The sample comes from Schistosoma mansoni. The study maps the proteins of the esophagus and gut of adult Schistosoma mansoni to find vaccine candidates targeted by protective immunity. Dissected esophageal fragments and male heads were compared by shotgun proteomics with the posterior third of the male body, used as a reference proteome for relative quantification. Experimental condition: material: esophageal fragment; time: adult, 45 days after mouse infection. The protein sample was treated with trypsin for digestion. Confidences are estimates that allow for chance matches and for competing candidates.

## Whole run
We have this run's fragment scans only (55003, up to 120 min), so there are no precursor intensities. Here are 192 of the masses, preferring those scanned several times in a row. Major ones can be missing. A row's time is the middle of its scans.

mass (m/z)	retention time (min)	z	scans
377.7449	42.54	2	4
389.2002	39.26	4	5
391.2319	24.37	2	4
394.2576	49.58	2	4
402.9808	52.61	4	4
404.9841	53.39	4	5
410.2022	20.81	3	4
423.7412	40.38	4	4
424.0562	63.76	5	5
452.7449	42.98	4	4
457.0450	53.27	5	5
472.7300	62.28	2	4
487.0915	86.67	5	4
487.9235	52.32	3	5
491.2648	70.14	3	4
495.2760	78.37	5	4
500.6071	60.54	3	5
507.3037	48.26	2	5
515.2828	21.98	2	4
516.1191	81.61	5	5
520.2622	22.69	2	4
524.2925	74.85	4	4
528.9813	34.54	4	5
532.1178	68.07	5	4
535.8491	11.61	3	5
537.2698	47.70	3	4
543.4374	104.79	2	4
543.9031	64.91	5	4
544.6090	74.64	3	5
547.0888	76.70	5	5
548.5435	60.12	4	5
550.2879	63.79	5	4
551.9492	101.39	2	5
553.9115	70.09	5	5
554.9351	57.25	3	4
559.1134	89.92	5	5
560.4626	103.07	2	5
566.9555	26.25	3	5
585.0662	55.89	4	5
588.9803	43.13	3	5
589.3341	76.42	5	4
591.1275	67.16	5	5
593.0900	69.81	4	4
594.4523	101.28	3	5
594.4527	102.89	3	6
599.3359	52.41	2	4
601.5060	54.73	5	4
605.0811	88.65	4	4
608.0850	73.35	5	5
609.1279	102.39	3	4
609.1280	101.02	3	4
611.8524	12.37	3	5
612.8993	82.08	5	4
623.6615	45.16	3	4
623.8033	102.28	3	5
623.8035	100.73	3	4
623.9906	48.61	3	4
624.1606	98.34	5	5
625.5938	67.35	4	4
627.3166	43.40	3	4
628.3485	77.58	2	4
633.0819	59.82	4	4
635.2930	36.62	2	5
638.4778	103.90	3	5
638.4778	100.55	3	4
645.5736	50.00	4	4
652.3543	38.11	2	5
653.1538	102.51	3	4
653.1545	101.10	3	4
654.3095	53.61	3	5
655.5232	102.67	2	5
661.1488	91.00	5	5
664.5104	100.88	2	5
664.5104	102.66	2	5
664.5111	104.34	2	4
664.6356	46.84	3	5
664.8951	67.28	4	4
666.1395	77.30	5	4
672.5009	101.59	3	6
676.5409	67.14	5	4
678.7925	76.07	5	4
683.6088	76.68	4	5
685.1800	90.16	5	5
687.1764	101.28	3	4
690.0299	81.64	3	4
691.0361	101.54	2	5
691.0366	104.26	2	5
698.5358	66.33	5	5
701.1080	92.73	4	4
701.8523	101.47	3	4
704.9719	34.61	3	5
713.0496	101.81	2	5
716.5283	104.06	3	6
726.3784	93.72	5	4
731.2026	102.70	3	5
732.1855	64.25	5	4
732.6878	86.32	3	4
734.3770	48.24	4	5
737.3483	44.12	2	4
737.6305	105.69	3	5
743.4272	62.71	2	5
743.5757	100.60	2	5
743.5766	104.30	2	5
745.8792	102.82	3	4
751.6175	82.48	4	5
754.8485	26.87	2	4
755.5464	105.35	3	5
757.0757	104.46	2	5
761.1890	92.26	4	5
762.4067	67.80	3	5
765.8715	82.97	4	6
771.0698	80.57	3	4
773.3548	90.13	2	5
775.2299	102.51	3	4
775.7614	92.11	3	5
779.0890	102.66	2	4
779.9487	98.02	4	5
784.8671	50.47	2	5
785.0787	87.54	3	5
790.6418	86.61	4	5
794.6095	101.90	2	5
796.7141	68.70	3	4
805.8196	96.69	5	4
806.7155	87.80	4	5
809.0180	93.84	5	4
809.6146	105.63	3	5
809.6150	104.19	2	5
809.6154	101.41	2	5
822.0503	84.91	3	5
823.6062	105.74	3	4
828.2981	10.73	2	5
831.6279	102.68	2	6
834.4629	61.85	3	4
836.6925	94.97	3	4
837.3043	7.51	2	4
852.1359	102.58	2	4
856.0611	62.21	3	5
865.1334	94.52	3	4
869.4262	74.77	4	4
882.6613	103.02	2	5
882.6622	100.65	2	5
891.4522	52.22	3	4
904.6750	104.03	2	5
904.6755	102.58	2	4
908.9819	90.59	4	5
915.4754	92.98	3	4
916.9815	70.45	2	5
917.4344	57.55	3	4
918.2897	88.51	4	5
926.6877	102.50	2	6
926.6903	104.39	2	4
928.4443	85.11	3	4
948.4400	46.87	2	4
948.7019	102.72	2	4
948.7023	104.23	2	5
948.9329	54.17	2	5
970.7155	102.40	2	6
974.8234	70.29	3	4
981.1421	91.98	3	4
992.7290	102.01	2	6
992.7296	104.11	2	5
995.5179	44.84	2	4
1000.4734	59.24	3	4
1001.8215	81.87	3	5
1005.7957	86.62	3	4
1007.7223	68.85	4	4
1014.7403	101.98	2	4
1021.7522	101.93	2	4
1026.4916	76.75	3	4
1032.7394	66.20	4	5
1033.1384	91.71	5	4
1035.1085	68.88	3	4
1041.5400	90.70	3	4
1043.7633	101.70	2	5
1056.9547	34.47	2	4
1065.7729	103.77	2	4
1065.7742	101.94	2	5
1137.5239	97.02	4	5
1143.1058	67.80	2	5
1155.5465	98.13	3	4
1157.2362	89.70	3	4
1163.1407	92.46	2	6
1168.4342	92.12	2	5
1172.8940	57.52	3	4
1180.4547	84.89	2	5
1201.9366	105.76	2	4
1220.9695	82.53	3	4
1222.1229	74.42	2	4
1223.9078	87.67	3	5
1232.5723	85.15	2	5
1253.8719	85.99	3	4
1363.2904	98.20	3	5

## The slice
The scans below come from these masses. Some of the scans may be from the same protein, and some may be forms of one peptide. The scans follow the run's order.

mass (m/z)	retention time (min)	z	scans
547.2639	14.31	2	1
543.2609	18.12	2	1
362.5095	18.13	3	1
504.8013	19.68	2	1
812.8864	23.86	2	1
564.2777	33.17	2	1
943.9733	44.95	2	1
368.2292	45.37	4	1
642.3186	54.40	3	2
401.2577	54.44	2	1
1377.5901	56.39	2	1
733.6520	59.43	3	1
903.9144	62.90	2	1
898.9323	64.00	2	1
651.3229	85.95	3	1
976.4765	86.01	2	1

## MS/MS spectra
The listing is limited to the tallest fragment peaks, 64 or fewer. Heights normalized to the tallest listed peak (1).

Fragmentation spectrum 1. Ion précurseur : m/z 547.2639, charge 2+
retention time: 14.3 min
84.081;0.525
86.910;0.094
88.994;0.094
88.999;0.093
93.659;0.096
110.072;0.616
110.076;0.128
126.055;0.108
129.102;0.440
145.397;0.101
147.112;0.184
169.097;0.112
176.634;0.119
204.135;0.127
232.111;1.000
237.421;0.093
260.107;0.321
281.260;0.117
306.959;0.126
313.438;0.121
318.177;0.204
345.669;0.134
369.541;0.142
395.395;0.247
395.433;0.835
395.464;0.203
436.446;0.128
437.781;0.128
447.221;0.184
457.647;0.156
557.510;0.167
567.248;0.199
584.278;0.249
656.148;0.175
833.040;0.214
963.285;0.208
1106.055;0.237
Sequences that fit:
#1 C[Carbamidomethyl]VIHHENGK | 99%
Source protein: Aconitate hydratase, mitochondrial (A0A3Q0KGR3)
Peak assignments:
imm. K-NH3: 84.081
imm. H: 110.072
y1-H2O: 129.102
y1: 147.112
y2: 204.135
a2: 232.111
b2: 260.107
y3: 318.177
y4: 447.221
y5-NH3: 567.248
y5: 584.278

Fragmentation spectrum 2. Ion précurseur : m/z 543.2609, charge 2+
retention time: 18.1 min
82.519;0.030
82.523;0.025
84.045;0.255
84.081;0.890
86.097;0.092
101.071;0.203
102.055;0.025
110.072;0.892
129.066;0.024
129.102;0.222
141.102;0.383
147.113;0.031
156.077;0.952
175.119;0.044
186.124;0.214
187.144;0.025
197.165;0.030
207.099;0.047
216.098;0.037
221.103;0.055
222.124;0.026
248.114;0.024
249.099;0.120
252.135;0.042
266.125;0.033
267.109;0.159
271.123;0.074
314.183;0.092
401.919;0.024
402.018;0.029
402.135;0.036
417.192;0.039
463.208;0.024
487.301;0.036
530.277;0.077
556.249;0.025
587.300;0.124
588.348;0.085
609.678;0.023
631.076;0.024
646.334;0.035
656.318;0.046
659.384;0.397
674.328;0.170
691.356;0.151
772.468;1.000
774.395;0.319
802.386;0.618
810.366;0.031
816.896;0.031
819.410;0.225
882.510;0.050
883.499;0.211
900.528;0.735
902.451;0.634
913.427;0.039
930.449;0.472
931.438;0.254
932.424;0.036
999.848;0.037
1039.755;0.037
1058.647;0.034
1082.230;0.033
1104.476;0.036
Sequences that fit:
#1 MRELGSQQH | 99%
Source protein: Aconitate hydratase, mitochondrial (A0A3Q0KGR3)
Peak assignments:
imm. E-H2O: 84.045
imm. L/I: 86.097
imm. Q: 101.071
imm. E: 102.055
imm. H: 110.072
y1: 156.077
y2-H2O: 266.125
y2-NH3: 267.109
b2-NH3: 271.123
b3: 417.192
b4: 530.277
y5: 556.249
b5: 587.300
a6: 646.334
b6-H2O: 656.318
b6: 674.328
a7: 774.395
b7: 802.386
a8: 902.451
b8-NH3: 913.427
b8: 930.449

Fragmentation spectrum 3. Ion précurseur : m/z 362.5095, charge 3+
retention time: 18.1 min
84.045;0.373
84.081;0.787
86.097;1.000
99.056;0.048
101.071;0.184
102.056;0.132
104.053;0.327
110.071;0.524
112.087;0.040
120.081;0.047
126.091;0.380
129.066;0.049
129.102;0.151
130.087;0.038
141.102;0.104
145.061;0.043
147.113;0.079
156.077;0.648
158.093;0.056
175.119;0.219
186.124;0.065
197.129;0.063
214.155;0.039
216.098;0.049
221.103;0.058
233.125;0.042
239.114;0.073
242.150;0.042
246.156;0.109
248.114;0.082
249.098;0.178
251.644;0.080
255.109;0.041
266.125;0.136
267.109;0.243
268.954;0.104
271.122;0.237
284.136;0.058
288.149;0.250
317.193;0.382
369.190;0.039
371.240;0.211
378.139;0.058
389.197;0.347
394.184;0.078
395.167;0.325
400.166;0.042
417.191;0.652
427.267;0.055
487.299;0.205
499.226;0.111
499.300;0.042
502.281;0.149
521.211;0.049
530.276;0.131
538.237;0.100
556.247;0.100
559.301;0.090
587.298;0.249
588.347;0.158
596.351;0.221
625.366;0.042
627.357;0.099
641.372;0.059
The same neutral mass as scan 2, at another charge and at about the same time. Recurring here: scan 2's b3, b4, b5, y1 and y5.
Sequences that fit:
#1 MRELGSQQH | 99%
Source protein: Aconitate hydratase, mitochondrial (A0A3Q0KGR3)
Peak assignments:
imm. E-H2O: 84.045
imm. L/I: 86.097
imm. Q: 101.071
imm. E: 102.056
imm. M: 104.053
imm. H: 110.071
imm. R-NH3: 112.087
internal-GS: 145.061
y1: 156.077
internal-SQ: 216.098
y2-H2O: 266.125
y2-NH3: 267.109
b2-NH3: 271.122
y2: 284.136
b2: 288.149
a3: 389.197
y3-H2O: 394.184
y3-NH3: 395.167
b3-NH3: 400.166
b3: 417.191
y4: 499.226
a4: 502.281
b4: 530.276
y5-H2O: 538.237
y5: 556.247
a5: 559.301
b5: 587.298

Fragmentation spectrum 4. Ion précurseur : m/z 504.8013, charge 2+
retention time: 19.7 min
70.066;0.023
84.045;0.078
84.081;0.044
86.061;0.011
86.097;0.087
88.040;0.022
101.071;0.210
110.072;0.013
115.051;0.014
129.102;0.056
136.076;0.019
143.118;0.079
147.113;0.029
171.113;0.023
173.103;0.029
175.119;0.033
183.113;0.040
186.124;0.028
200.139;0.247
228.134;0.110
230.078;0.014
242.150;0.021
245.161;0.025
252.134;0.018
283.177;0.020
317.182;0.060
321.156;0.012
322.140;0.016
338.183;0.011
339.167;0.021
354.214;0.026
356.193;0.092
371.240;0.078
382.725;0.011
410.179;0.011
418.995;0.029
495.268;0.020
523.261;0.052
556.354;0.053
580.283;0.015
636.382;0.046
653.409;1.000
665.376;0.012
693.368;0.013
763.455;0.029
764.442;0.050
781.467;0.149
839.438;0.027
Sequences that fit:
#1 NLQPGKPVR | 99%
Source protein: Aconitate hydratase, mitochondrial (A0A3Q0KGR3)
Peak assignments:
imm. P: 70.066
imm. Q-NH3: 84.045
imm. K-NH3: 84.081
imm. L/I: 86.097
imm. Q: 101.071
y1: 175.119
internal-GK: 186.124
a2: 200.139
b2: 228.134
internal-LQ: 242.150
internal-PGK: 283.177
b3-H2O: 338.183
b3-NH3: 339.167
y3-NH3: 354.214
b3: 356.193
y3: 371.240
y7-NH3^2: 382.725
y5: 556.354
y6-NH3: 636.382
y6: 653.409
y7-NH3: 764.442
y7: 781.467

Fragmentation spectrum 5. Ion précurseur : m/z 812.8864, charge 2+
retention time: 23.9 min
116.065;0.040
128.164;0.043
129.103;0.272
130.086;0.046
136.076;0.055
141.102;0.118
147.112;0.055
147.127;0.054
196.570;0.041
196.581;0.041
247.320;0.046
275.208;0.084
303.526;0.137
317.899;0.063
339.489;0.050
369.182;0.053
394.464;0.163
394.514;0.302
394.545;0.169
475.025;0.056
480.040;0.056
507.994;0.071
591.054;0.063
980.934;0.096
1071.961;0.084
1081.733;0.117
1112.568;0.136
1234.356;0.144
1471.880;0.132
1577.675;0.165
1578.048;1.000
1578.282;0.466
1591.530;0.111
Sequences that fit: no peptide assigned

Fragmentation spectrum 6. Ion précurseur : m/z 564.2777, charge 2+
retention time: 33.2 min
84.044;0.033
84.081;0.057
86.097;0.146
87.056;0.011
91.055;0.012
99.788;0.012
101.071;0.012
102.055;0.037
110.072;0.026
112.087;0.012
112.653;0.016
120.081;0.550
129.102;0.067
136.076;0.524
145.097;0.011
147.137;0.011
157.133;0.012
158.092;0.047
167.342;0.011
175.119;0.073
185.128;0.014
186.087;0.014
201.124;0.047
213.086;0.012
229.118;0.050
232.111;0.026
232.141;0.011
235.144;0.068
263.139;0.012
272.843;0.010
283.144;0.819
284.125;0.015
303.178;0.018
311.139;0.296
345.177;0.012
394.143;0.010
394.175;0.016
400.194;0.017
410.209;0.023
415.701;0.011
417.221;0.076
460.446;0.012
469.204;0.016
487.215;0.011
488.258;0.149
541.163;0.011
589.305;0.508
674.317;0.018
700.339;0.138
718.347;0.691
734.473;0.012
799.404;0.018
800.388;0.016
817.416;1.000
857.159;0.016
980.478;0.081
Sequences that fit:
#1 FYVETANAGR | 99%
Source protein: Filamin-related (A0A5K4F659)
Peak assignments:
imm. E-H2O: 84.044
imm. N: 87.056
imm. E: 102.055
imm. R-NH3: 112.087
imm. F: 120.081
imm. Y: 136.076
y1-NH3: 158.092
y1: 175.119
internal-AN: 186.087
internal-VE-CO: 201.124
internal-VE: 229.118
y2: 232.141
internal-YV-CO: 235.144
internal-YV: 263.139
a2: 283.144
y3: 303.178
b2: 311.139
y4-NH3: 400.194
b3: 410.209
y4: 417.221
y5: 488.258
y6: 589.305
y7-H2O: 700.339
y7: 718.347
y8-H2O: 799.404
y8-NH3: 800.388
y8: 817.416
y9: 980.478

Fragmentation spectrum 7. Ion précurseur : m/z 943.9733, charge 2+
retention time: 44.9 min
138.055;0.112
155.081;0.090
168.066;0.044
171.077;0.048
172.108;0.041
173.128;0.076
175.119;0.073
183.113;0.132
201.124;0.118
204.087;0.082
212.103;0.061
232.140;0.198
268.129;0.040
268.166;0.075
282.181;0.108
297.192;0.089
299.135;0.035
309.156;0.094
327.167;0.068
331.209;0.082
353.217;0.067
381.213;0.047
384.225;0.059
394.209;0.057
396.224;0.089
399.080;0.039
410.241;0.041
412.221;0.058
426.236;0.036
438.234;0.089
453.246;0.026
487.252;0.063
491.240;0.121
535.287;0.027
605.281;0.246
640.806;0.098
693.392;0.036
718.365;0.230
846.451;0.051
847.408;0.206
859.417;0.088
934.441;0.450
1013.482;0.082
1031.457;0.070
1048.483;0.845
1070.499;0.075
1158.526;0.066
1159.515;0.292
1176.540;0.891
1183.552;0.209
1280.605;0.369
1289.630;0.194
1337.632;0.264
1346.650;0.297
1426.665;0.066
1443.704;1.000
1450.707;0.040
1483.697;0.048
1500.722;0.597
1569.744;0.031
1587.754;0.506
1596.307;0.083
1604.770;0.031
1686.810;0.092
Sequences that fit:
#1 VTVSGPGLQNSELNC[Carbamidomethyl]VGR | 99%
Source protein: Filamin-related (A0A5K4F659)
Peak assignments:
internal-GP: 155.081
a2: 173.128
y1: 175.119
b2-H2O: 183.113
b2: 201.124
internal-GPG: 212.103
y2: 232.140
internal-PGL: 268.166
b3-H2O: 282.181
internal-SGPG: 299.135
y3: 331.209
internal-PGLQ: 396.224
b5-H2O: 426.236
y4: 491.240
y5: 605.281
b8-H2O: 693.392
y6: 718.365
y7: 847.408
y8: 934.441
y9-NH3: 1031.457
y9: 1048.483
y10-H2O: 1158.526
y10-NH3: 1159.515
y10: 1176.540
y11: 1289.630
y12: 1346.650
y13-NH3: 1426.665
y13: 1443.704
y14-NH3: 1483.697
y14: 1500.722
y15-H2O: 1569.744
y15: 1587.754
y16: 1686.810

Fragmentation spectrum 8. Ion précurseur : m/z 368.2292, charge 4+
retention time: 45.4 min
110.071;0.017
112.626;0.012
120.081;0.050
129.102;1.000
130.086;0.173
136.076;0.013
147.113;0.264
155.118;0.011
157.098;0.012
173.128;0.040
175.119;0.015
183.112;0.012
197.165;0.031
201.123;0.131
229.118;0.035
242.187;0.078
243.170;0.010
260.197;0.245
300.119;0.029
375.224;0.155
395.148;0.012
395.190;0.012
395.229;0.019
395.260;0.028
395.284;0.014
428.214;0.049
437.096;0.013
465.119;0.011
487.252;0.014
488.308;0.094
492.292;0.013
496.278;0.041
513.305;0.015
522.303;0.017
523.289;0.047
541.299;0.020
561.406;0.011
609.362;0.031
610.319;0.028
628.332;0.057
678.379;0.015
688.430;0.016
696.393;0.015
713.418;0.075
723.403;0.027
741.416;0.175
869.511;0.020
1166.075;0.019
Sequences that fit:
#1 IKPSDKISLLDLK | 99%
Source protein: Aconitate hydratase, mitochondrial (A0A3Q0KGR3)
Peak assignments:
y1-H2O: 129.102
y1-NH3: 130.086
y1: 147.113
b2: 242.187
y2-NH3: 243.170
y2: 260.197
internal-PSD: 300.119
y3: 375.224
internal-KPSD: 428.214
y4: 488.308
a5: 513.305
b5-H2O: 523.289
b5: 541.299
internal-PSDKIS: 628.332
y6: 688.430
b8: 869.511

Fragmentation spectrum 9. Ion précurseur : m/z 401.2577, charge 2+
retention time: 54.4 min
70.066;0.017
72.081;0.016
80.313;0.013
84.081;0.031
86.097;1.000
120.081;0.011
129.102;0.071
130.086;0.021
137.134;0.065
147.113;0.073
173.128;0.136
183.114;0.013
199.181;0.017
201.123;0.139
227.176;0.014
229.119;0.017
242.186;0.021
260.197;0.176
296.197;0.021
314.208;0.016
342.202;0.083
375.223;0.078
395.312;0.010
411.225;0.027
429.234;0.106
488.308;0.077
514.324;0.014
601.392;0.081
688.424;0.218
Compared with scan 8, this peptide measures about 668.39 Da lighter. Shared peaks include that scan's y1, y2, y3, y4 and y6. Moved by the same mass: scan 8's b8 to 201.123 (b2 here).
Sequences that fit:
#1 ISLLDLK | 99%
Source protein: Aconitate hydratase, mitochondrial (A0A3Q0KGR3)
Peak assignments:
imm. K-NH3: 84.081
imm. L/I: 86.097
y1-H2O: 129.102
y1-NH3: 130.086
y1: 147.113
a2: 173.128
b2-H2O: 183.114
internal-LL-CO: 199.181
b2: 201.123
internal-LL: 227.176
internal-LD: 229.119
y2-H2O: 242.186
y2: 260.197
b3-H2O: 296.197
b3: 314.208
internal-LLD: 342.202
y3: 375.223
internal-SLLD: 429.234
y4: 488.308
y5: 601.392
y6: 688.424

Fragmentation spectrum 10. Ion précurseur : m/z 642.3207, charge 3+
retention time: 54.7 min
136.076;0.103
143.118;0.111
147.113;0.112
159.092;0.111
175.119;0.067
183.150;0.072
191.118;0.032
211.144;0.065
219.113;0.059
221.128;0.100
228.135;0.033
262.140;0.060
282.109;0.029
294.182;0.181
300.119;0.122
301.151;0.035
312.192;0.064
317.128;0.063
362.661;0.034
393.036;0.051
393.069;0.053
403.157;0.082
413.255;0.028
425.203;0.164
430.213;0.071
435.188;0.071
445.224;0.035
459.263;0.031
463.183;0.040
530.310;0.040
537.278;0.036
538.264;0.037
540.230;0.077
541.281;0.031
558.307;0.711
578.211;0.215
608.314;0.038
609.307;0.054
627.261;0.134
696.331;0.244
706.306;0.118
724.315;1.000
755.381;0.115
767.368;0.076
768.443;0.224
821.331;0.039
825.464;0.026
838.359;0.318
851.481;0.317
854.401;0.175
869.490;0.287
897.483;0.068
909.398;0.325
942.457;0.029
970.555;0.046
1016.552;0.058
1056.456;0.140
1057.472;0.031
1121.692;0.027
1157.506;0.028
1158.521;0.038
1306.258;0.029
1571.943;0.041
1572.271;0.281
Sequences that fit:
#1 KQGMLPLTFANPSDYDK | 99%
Source protein: Aconitate hydratase, mitochondrial (A0A3Q0KGR3)
Peak assignments:
imm. Y: 136.076
y1: 147.113
internal-LP-CO: 183.150
internal-FA-CO: 191.118
internal-LP: 211.144
internal-FA: 219.113
y2: 262.140
internal-PSD-H2O: 282.109
internal-PLT-H2O: 294.182
internal-PSD: 300.119
internal-PLT: 312.192
internal-QGM: 317.128
y6^2: 362.661
y3: 425.203
internal-QGML: 430.213
b4: 445.224
internal-PLTF: 459.263
internal-PSDY: 463.183
a5: 530.310
y4: 540.230
b5-NH3: 541.281
b5: 558.307
internal-PSDYD: 578.211
y5: 627.261
y6-H2O: 706.306
y6: 724.315
b7: 768.443
y7-NH3: 821.331
y7: 838.359
b8-H2O: 851.481
b8: 869.490
y8: 909.398
b9: 1016.552
y9: 1056.456
y10: 1157.506

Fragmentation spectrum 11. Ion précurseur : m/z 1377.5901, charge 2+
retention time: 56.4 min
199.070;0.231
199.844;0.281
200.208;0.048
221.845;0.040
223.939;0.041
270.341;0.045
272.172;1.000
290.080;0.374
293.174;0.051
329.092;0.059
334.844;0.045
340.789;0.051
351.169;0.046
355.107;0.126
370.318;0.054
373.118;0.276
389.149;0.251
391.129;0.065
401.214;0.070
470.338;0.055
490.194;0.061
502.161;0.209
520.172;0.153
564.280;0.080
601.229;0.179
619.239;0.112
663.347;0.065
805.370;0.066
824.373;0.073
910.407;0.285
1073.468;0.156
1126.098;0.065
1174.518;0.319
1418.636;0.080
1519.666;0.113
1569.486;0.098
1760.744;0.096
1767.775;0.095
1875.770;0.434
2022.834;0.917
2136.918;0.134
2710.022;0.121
Sequences that fit:
#1 ETC[Carbamidomethyl]EVIFDNETNQTYSC[Carbamidomethyl]VYEPR | 99%
Source protein: Filamin-related (A0A5K4F659)
Peak assignments:
y2: 272.172
internal-C[Carbamidomethyl]E: 290.080
b3-H2O: 373.118
internal-C[Carbamidomethyl]EV: 389.149
b3: 391.129
y3: 401.214
internal-TC[Carbamidomethyl]EV: 490.194
b4-H2O: 502.161
b4: 520.172
y4: 564.280
b5-H2O: 601.229
b5: 619.239
y5: 663.347
y6-H2O: 805.370
y7: 910.407
y8: 1073.468
y9: 1174.518
y14: 1760.744
y15: 1875.770
y16: 2022.834

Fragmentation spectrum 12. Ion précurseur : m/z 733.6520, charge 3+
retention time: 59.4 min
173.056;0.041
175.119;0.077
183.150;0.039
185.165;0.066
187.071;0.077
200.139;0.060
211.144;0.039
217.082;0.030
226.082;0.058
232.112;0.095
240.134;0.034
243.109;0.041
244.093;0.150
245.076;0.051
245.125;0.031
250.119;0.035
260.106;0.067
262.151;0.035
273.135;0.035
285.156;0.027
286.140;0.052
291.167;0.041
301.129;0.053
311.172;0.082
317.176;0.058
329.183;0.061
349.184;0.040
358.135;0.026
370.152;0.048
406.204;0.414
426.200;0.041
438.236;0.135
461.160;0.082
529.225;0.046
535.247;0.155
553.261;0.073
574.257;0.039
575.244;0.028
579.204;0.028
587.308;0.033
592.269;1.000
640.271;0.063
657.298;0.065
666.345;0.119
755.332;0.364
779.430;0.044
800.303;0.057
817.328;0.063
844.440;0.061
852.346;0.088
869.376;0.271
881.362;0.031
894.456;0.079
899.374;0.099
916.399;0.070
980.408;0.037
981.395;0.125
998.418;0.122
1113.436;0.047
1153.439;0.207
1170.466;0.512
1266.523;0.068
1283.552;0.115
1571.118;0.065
Sequences that fit:
#1 ADGINWC[Carbamidomethyl]VIGDENYGEGSSR | 99%
Source protein: Aconitate hydratase, mitochondrial (A0A3Q0KGR3)
Peak assignments:
internal-DG: 173.056
y1: 175.119
b2: 187.071
internal-DE-CO: 217.082
b3-H2O: 226.082
internal-C[Carbamidomethyl]V-CO: 232.112
b3: 244.093
internal-DE: 245.076
y2-NH3: 245.125
internal-C[Carbamidomethyl]V: 260.106
y2: 262.151
internal-NW-CO: 273.135
internal-GIN: 285.156
internal-DGI: 286.140
internal-NW: 301.129
y3: 349.184
y4: 406.204
internal-NWC[Carbamidomethyl]: 461.160
y5: 535.247
y6-H2O: 574.257
y6-NH3: 575.244
y6: 592.269
b6-NH3: 640.271
b6: 657.298
y7: 755.332
b7-NH3: 800.303
b7: 817.328
y8-NH3: 852.346
y8: 869.376
b8-NH3: 899.374
b8: 916.399
y9-H2O: 980.408
y9-NH3: 981.395
y9: 998.418
y10: 1113.436
y11-NH3: 1153.439
y11: 1170.466
y12-NH3: 1266.523
y12: 1283.552

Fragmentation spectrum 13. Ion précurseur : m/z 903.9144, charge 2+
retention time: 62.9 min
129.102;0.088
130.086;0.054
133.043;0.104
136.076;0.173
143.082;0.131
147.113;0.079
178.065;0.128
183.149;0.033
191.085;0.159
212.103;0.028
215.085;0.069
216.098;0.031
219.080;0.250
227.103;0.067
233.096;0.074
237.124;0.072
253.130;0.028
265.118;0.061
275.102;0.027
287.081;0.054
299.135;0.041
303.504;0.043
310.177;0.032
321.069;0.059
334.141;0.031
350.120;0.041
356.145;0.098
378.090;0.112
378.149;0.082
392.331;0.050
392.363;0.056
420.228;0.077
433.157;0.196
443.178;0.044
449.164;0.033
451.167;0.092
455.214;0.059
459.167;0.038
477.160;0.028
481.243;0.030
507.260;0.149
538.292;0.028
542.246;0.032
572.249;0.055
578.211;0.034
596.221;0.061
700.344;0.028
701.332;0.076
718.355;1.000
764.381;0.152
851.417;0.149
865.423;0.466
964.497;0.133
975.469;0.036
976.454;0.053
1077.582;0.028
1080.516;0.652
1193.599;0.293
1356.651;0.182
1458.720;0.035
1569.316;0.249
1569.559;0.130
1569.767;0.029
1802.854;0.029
Sequences that fit:
#1 SMMTYISQFPNSC[Carbamidomethyl]LK | 99%
Source protein: Filamin-related (A0A5K4F659)
Peak assignments:
y1-H2O: 129.102
y1-NH3: 130.086
imm. C(cam): 133.043
imm. Y: 136.076
y1: 147.113
a2: 191.085
internal-PN: 212.103
internal-MT-H2O: 215.085
internal-SQ: 216.098
b2: 219.080
internal-MT: 233.096
internal-TY-CO: 237.124
internal-TY: 265.118
internal-PNS: 299.135
b3: 350.120
y3: 420.228
b4-H2O: 433.157
b4: 451.167
internal-PNSC[Carbamidomethyl]: 459.167
y4: 507.260
internal-PNSC[Carbamidomethyl]L: 572.249
b5-H2O: 596.221
y6-H2O: 700.344
y6-NH3: 701.332
y6: 718.355
y7: 865.423
y8-H2O: 975.469
y8-NH3: 976.454
y9: 1080.516
y10: 1193.599
y11: 1356.651

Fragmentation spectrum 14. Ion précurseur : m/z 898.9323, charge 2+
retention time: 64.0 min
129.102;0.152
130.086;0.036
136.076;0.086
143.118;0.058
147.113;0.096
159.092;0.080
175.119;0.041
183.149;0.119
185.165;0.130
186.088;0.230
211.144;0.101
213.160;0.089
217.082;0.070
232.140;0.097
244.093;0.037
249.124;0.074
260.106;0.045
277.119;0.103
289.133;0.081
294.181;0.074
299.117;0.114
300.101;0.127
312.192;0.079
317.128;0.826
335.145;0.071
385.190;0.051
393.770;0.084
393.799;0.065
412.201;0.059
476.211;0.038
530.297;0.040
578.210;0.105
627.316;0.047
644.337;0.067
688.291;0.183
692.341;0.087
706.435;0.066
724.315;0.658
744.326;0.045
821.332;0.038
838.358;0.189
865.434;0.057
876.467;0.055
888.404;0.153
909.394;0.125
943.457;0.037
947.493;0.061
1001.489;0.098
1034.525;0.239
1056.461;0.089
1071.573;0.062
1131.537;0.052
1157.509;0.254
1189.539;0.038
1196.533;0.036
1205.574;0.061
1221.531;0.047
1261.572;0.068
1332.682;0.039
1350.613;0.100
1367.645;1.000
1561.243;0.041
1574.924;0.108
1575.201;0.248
Relative to scan 10, the neutral mass is about 128.09 Da lighter. Shared peaks include scan 10's y1, y6, y7, y8, y9 and y10. Shifted by that mass: scan 10's b4 to 317.128 (b3 here).
Sequences that fit:
#1 QGMLPLTFANPSDYDK | 99%
Source protein: Aconitate hydratase, mitochondrial (A0A3Q0KGR3)
Peak assignments:
y1-H2O: 129.102
y1-NH3: 130.086
imm. Y: 136.076
y1: 147.113
internal-LP-CO: 183.149
b2: 186.088
internal-LP: 211.144
internal-TF: 249.124
a3: 289.133
internal-PLT-H2O: 294.181
b3-H2O: 299.117
b3-NH3: 300.101
internal-PLT: 312.192
b3: 317.128
b4-H2O: 412.201
internal-PLTFA: 530.297
internal-PSDYD: 578.210
internal-PLTFAN: 644.337
y6: 724.315
y7-NH3: 821.332
y7: 838.358
y8: 909.394
y9: 1056.461
y10: 1157.509
y12-NH3: 1350.613
y12: 1367.645
Likely co-fragmented peptide: VLTVEDHAPEGGIGDAVSAALSQC[Carbamidomethyl]GIK, 3+, precursor 898.79. Ions: b2 213.160, y6 692.341, y9 947.493, y10 1034.525, b12 1205.574

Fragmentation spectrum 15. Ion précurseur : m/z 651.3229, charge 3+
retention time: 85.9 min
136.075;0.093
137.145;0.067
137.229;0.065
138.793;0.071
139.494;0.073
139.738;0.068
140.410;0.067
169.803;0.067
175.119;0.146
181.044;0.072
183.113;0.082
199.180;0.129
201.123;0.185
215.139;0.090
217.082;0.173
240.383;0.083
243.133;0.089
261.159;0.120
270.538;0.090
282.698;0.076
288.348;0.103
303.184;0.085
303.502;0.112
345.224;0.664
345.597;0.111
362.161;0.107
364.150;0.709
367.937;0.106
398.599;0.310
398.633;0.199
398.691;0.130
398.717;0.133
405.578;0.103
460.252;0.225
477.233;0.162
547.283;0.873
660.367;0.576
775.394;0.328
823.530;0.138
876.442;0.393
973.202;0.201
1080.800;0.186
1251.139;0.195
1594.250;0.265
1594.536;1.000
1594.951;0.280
Sequences that fit:
#1 TDFLIEDLETDLSDGLR | 99%
Source protein: Filamin-related (A0A5K4F659)
Peak assignments:
y1: 175.119
internal-LS-H2O: 183.113
internal-LS: 201.123
internal-IE-CO: 215.139
b2: 217.082
internal-IE: 243.133
internal-FL: 261.159
y3: 345.224
b3: 364.150
y4: 460.252
b4: 477.233
y5: 547.283
y6: 660.367
y7: 775.394
y8: 876.442

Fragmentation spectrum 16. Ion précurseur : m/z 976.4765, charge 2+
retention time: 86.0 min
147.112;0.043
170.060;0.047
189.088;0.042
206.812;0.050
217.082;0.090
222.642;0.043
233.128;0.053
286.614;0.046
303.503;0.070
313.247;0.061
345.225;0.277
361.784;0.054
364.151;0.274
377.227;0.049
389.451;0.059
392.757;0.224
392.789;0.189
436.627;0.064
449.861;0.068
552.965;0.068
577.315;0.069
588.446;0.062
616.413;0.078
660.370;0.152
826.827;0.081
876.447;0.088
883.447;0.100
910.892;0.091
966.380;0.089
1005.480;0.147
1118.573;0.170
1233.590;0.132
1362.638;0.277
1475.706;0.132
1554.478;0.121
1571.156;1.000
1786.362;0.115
Same neutral mass as scan 15, at another charge and at about the same time. The peaks in common include scan 15's b2, b3, y3, y6 and y8.
Sequences that fit:
#1 TDFLIEDLETDLSDGLR | 99%
Source protein: Filamin-related (A0A5K4F659)
Peak assignments:
a2: 189.088
b2: 217.082
y3: 345.225
b3: 364.151
y6: 660.370
y8: 876.447
y9: 1005.480
y10: 1118.573
y11: 1233.590
y12: 1362.638
y13: 1475.706

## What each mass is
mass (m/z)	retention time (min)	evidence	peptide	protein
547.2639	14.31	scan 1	C[Carbamidomethyl]VIHHENGK	Aconitate hydratase, mitochondrial (A0A3Q0KGR3)
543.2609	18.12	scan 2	MRELGSQQH	Aconitate hydratase, mitochondrial (A0A3Q0KGR3)
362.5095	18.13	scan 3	MRELGSQQH	Aconitate hydratase, mitochondrial (A0A3Q0KGR3)
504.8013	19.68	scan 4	NLQPGKPVR	Aconitate hydratase, mitochondrial (A0A3Q0KGR3)
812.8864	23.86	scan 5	not assigned	-
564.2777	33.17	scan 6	FYVETANAGR	Filamin-related (A0A5K4F659)
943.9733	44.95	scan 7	VTVSGPGLQNSELNC[Carbamidomethyl]VGR	Filamin-related (A0A5K4F659)
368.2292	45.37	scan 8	IKPSDKISLLDLK	Aconitate hydratase, mitochondrial (A0A3Q0KGR3)
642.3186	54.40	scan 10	KQGMLPLTFANPSDYDK	Aconitate hydratase, mitochondrial (A0A3Q0KGR3)
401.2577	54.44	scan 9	ISLLDLK	Aconitate hydratase, mitochondrial (A0A3Q0KGR3)
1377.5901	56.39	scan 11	ETC[Carbamidomethyl]EVIFDNETNQTYSC[Carbamidomethyl]VYEPR	Filamin-related (A0A5K4F659)
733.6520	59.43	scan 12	ADGINWC[Carbamidomethyl]VIGDENYGEGSSR	Aconitate hydratase, mitochondrial (A0A3Q0KGR3)
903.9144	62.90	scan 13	SMMTYISQFPNSC[Carbamidomethyl]LK	Filamin-related (A0A5K4F659)
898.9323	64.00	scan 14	QGMLPLTFANPSDYDK	Aconitate hydratase, mitochondrial (A0A3Q0KGR3)
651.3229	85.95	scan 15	TDFLIEDLETDLSDGLR	Filamin-related (A0A5K4F659)
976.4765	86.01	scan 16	TDFLIEDLETDLSDGLR	Filamin-related (A0A5K4F659)

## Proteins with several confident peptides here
- Scans 1, 2, 3, 4, 8, 9, 10, 12 and 14: 8 peptides of Aconitate hydratase, mitochondrial (A0A3Q0KGR3). These scans cover residues 646-665, 695-742 and 769-777 of its 777 residues.
- Scans 6, 7, 11, 13, 15 and 16: 5 peptides of Filamin-related (A0A5K4F659). These scans cover residues 53-69, 254-268, 302-311, 326-347 and 382-399 of its 2723 residues.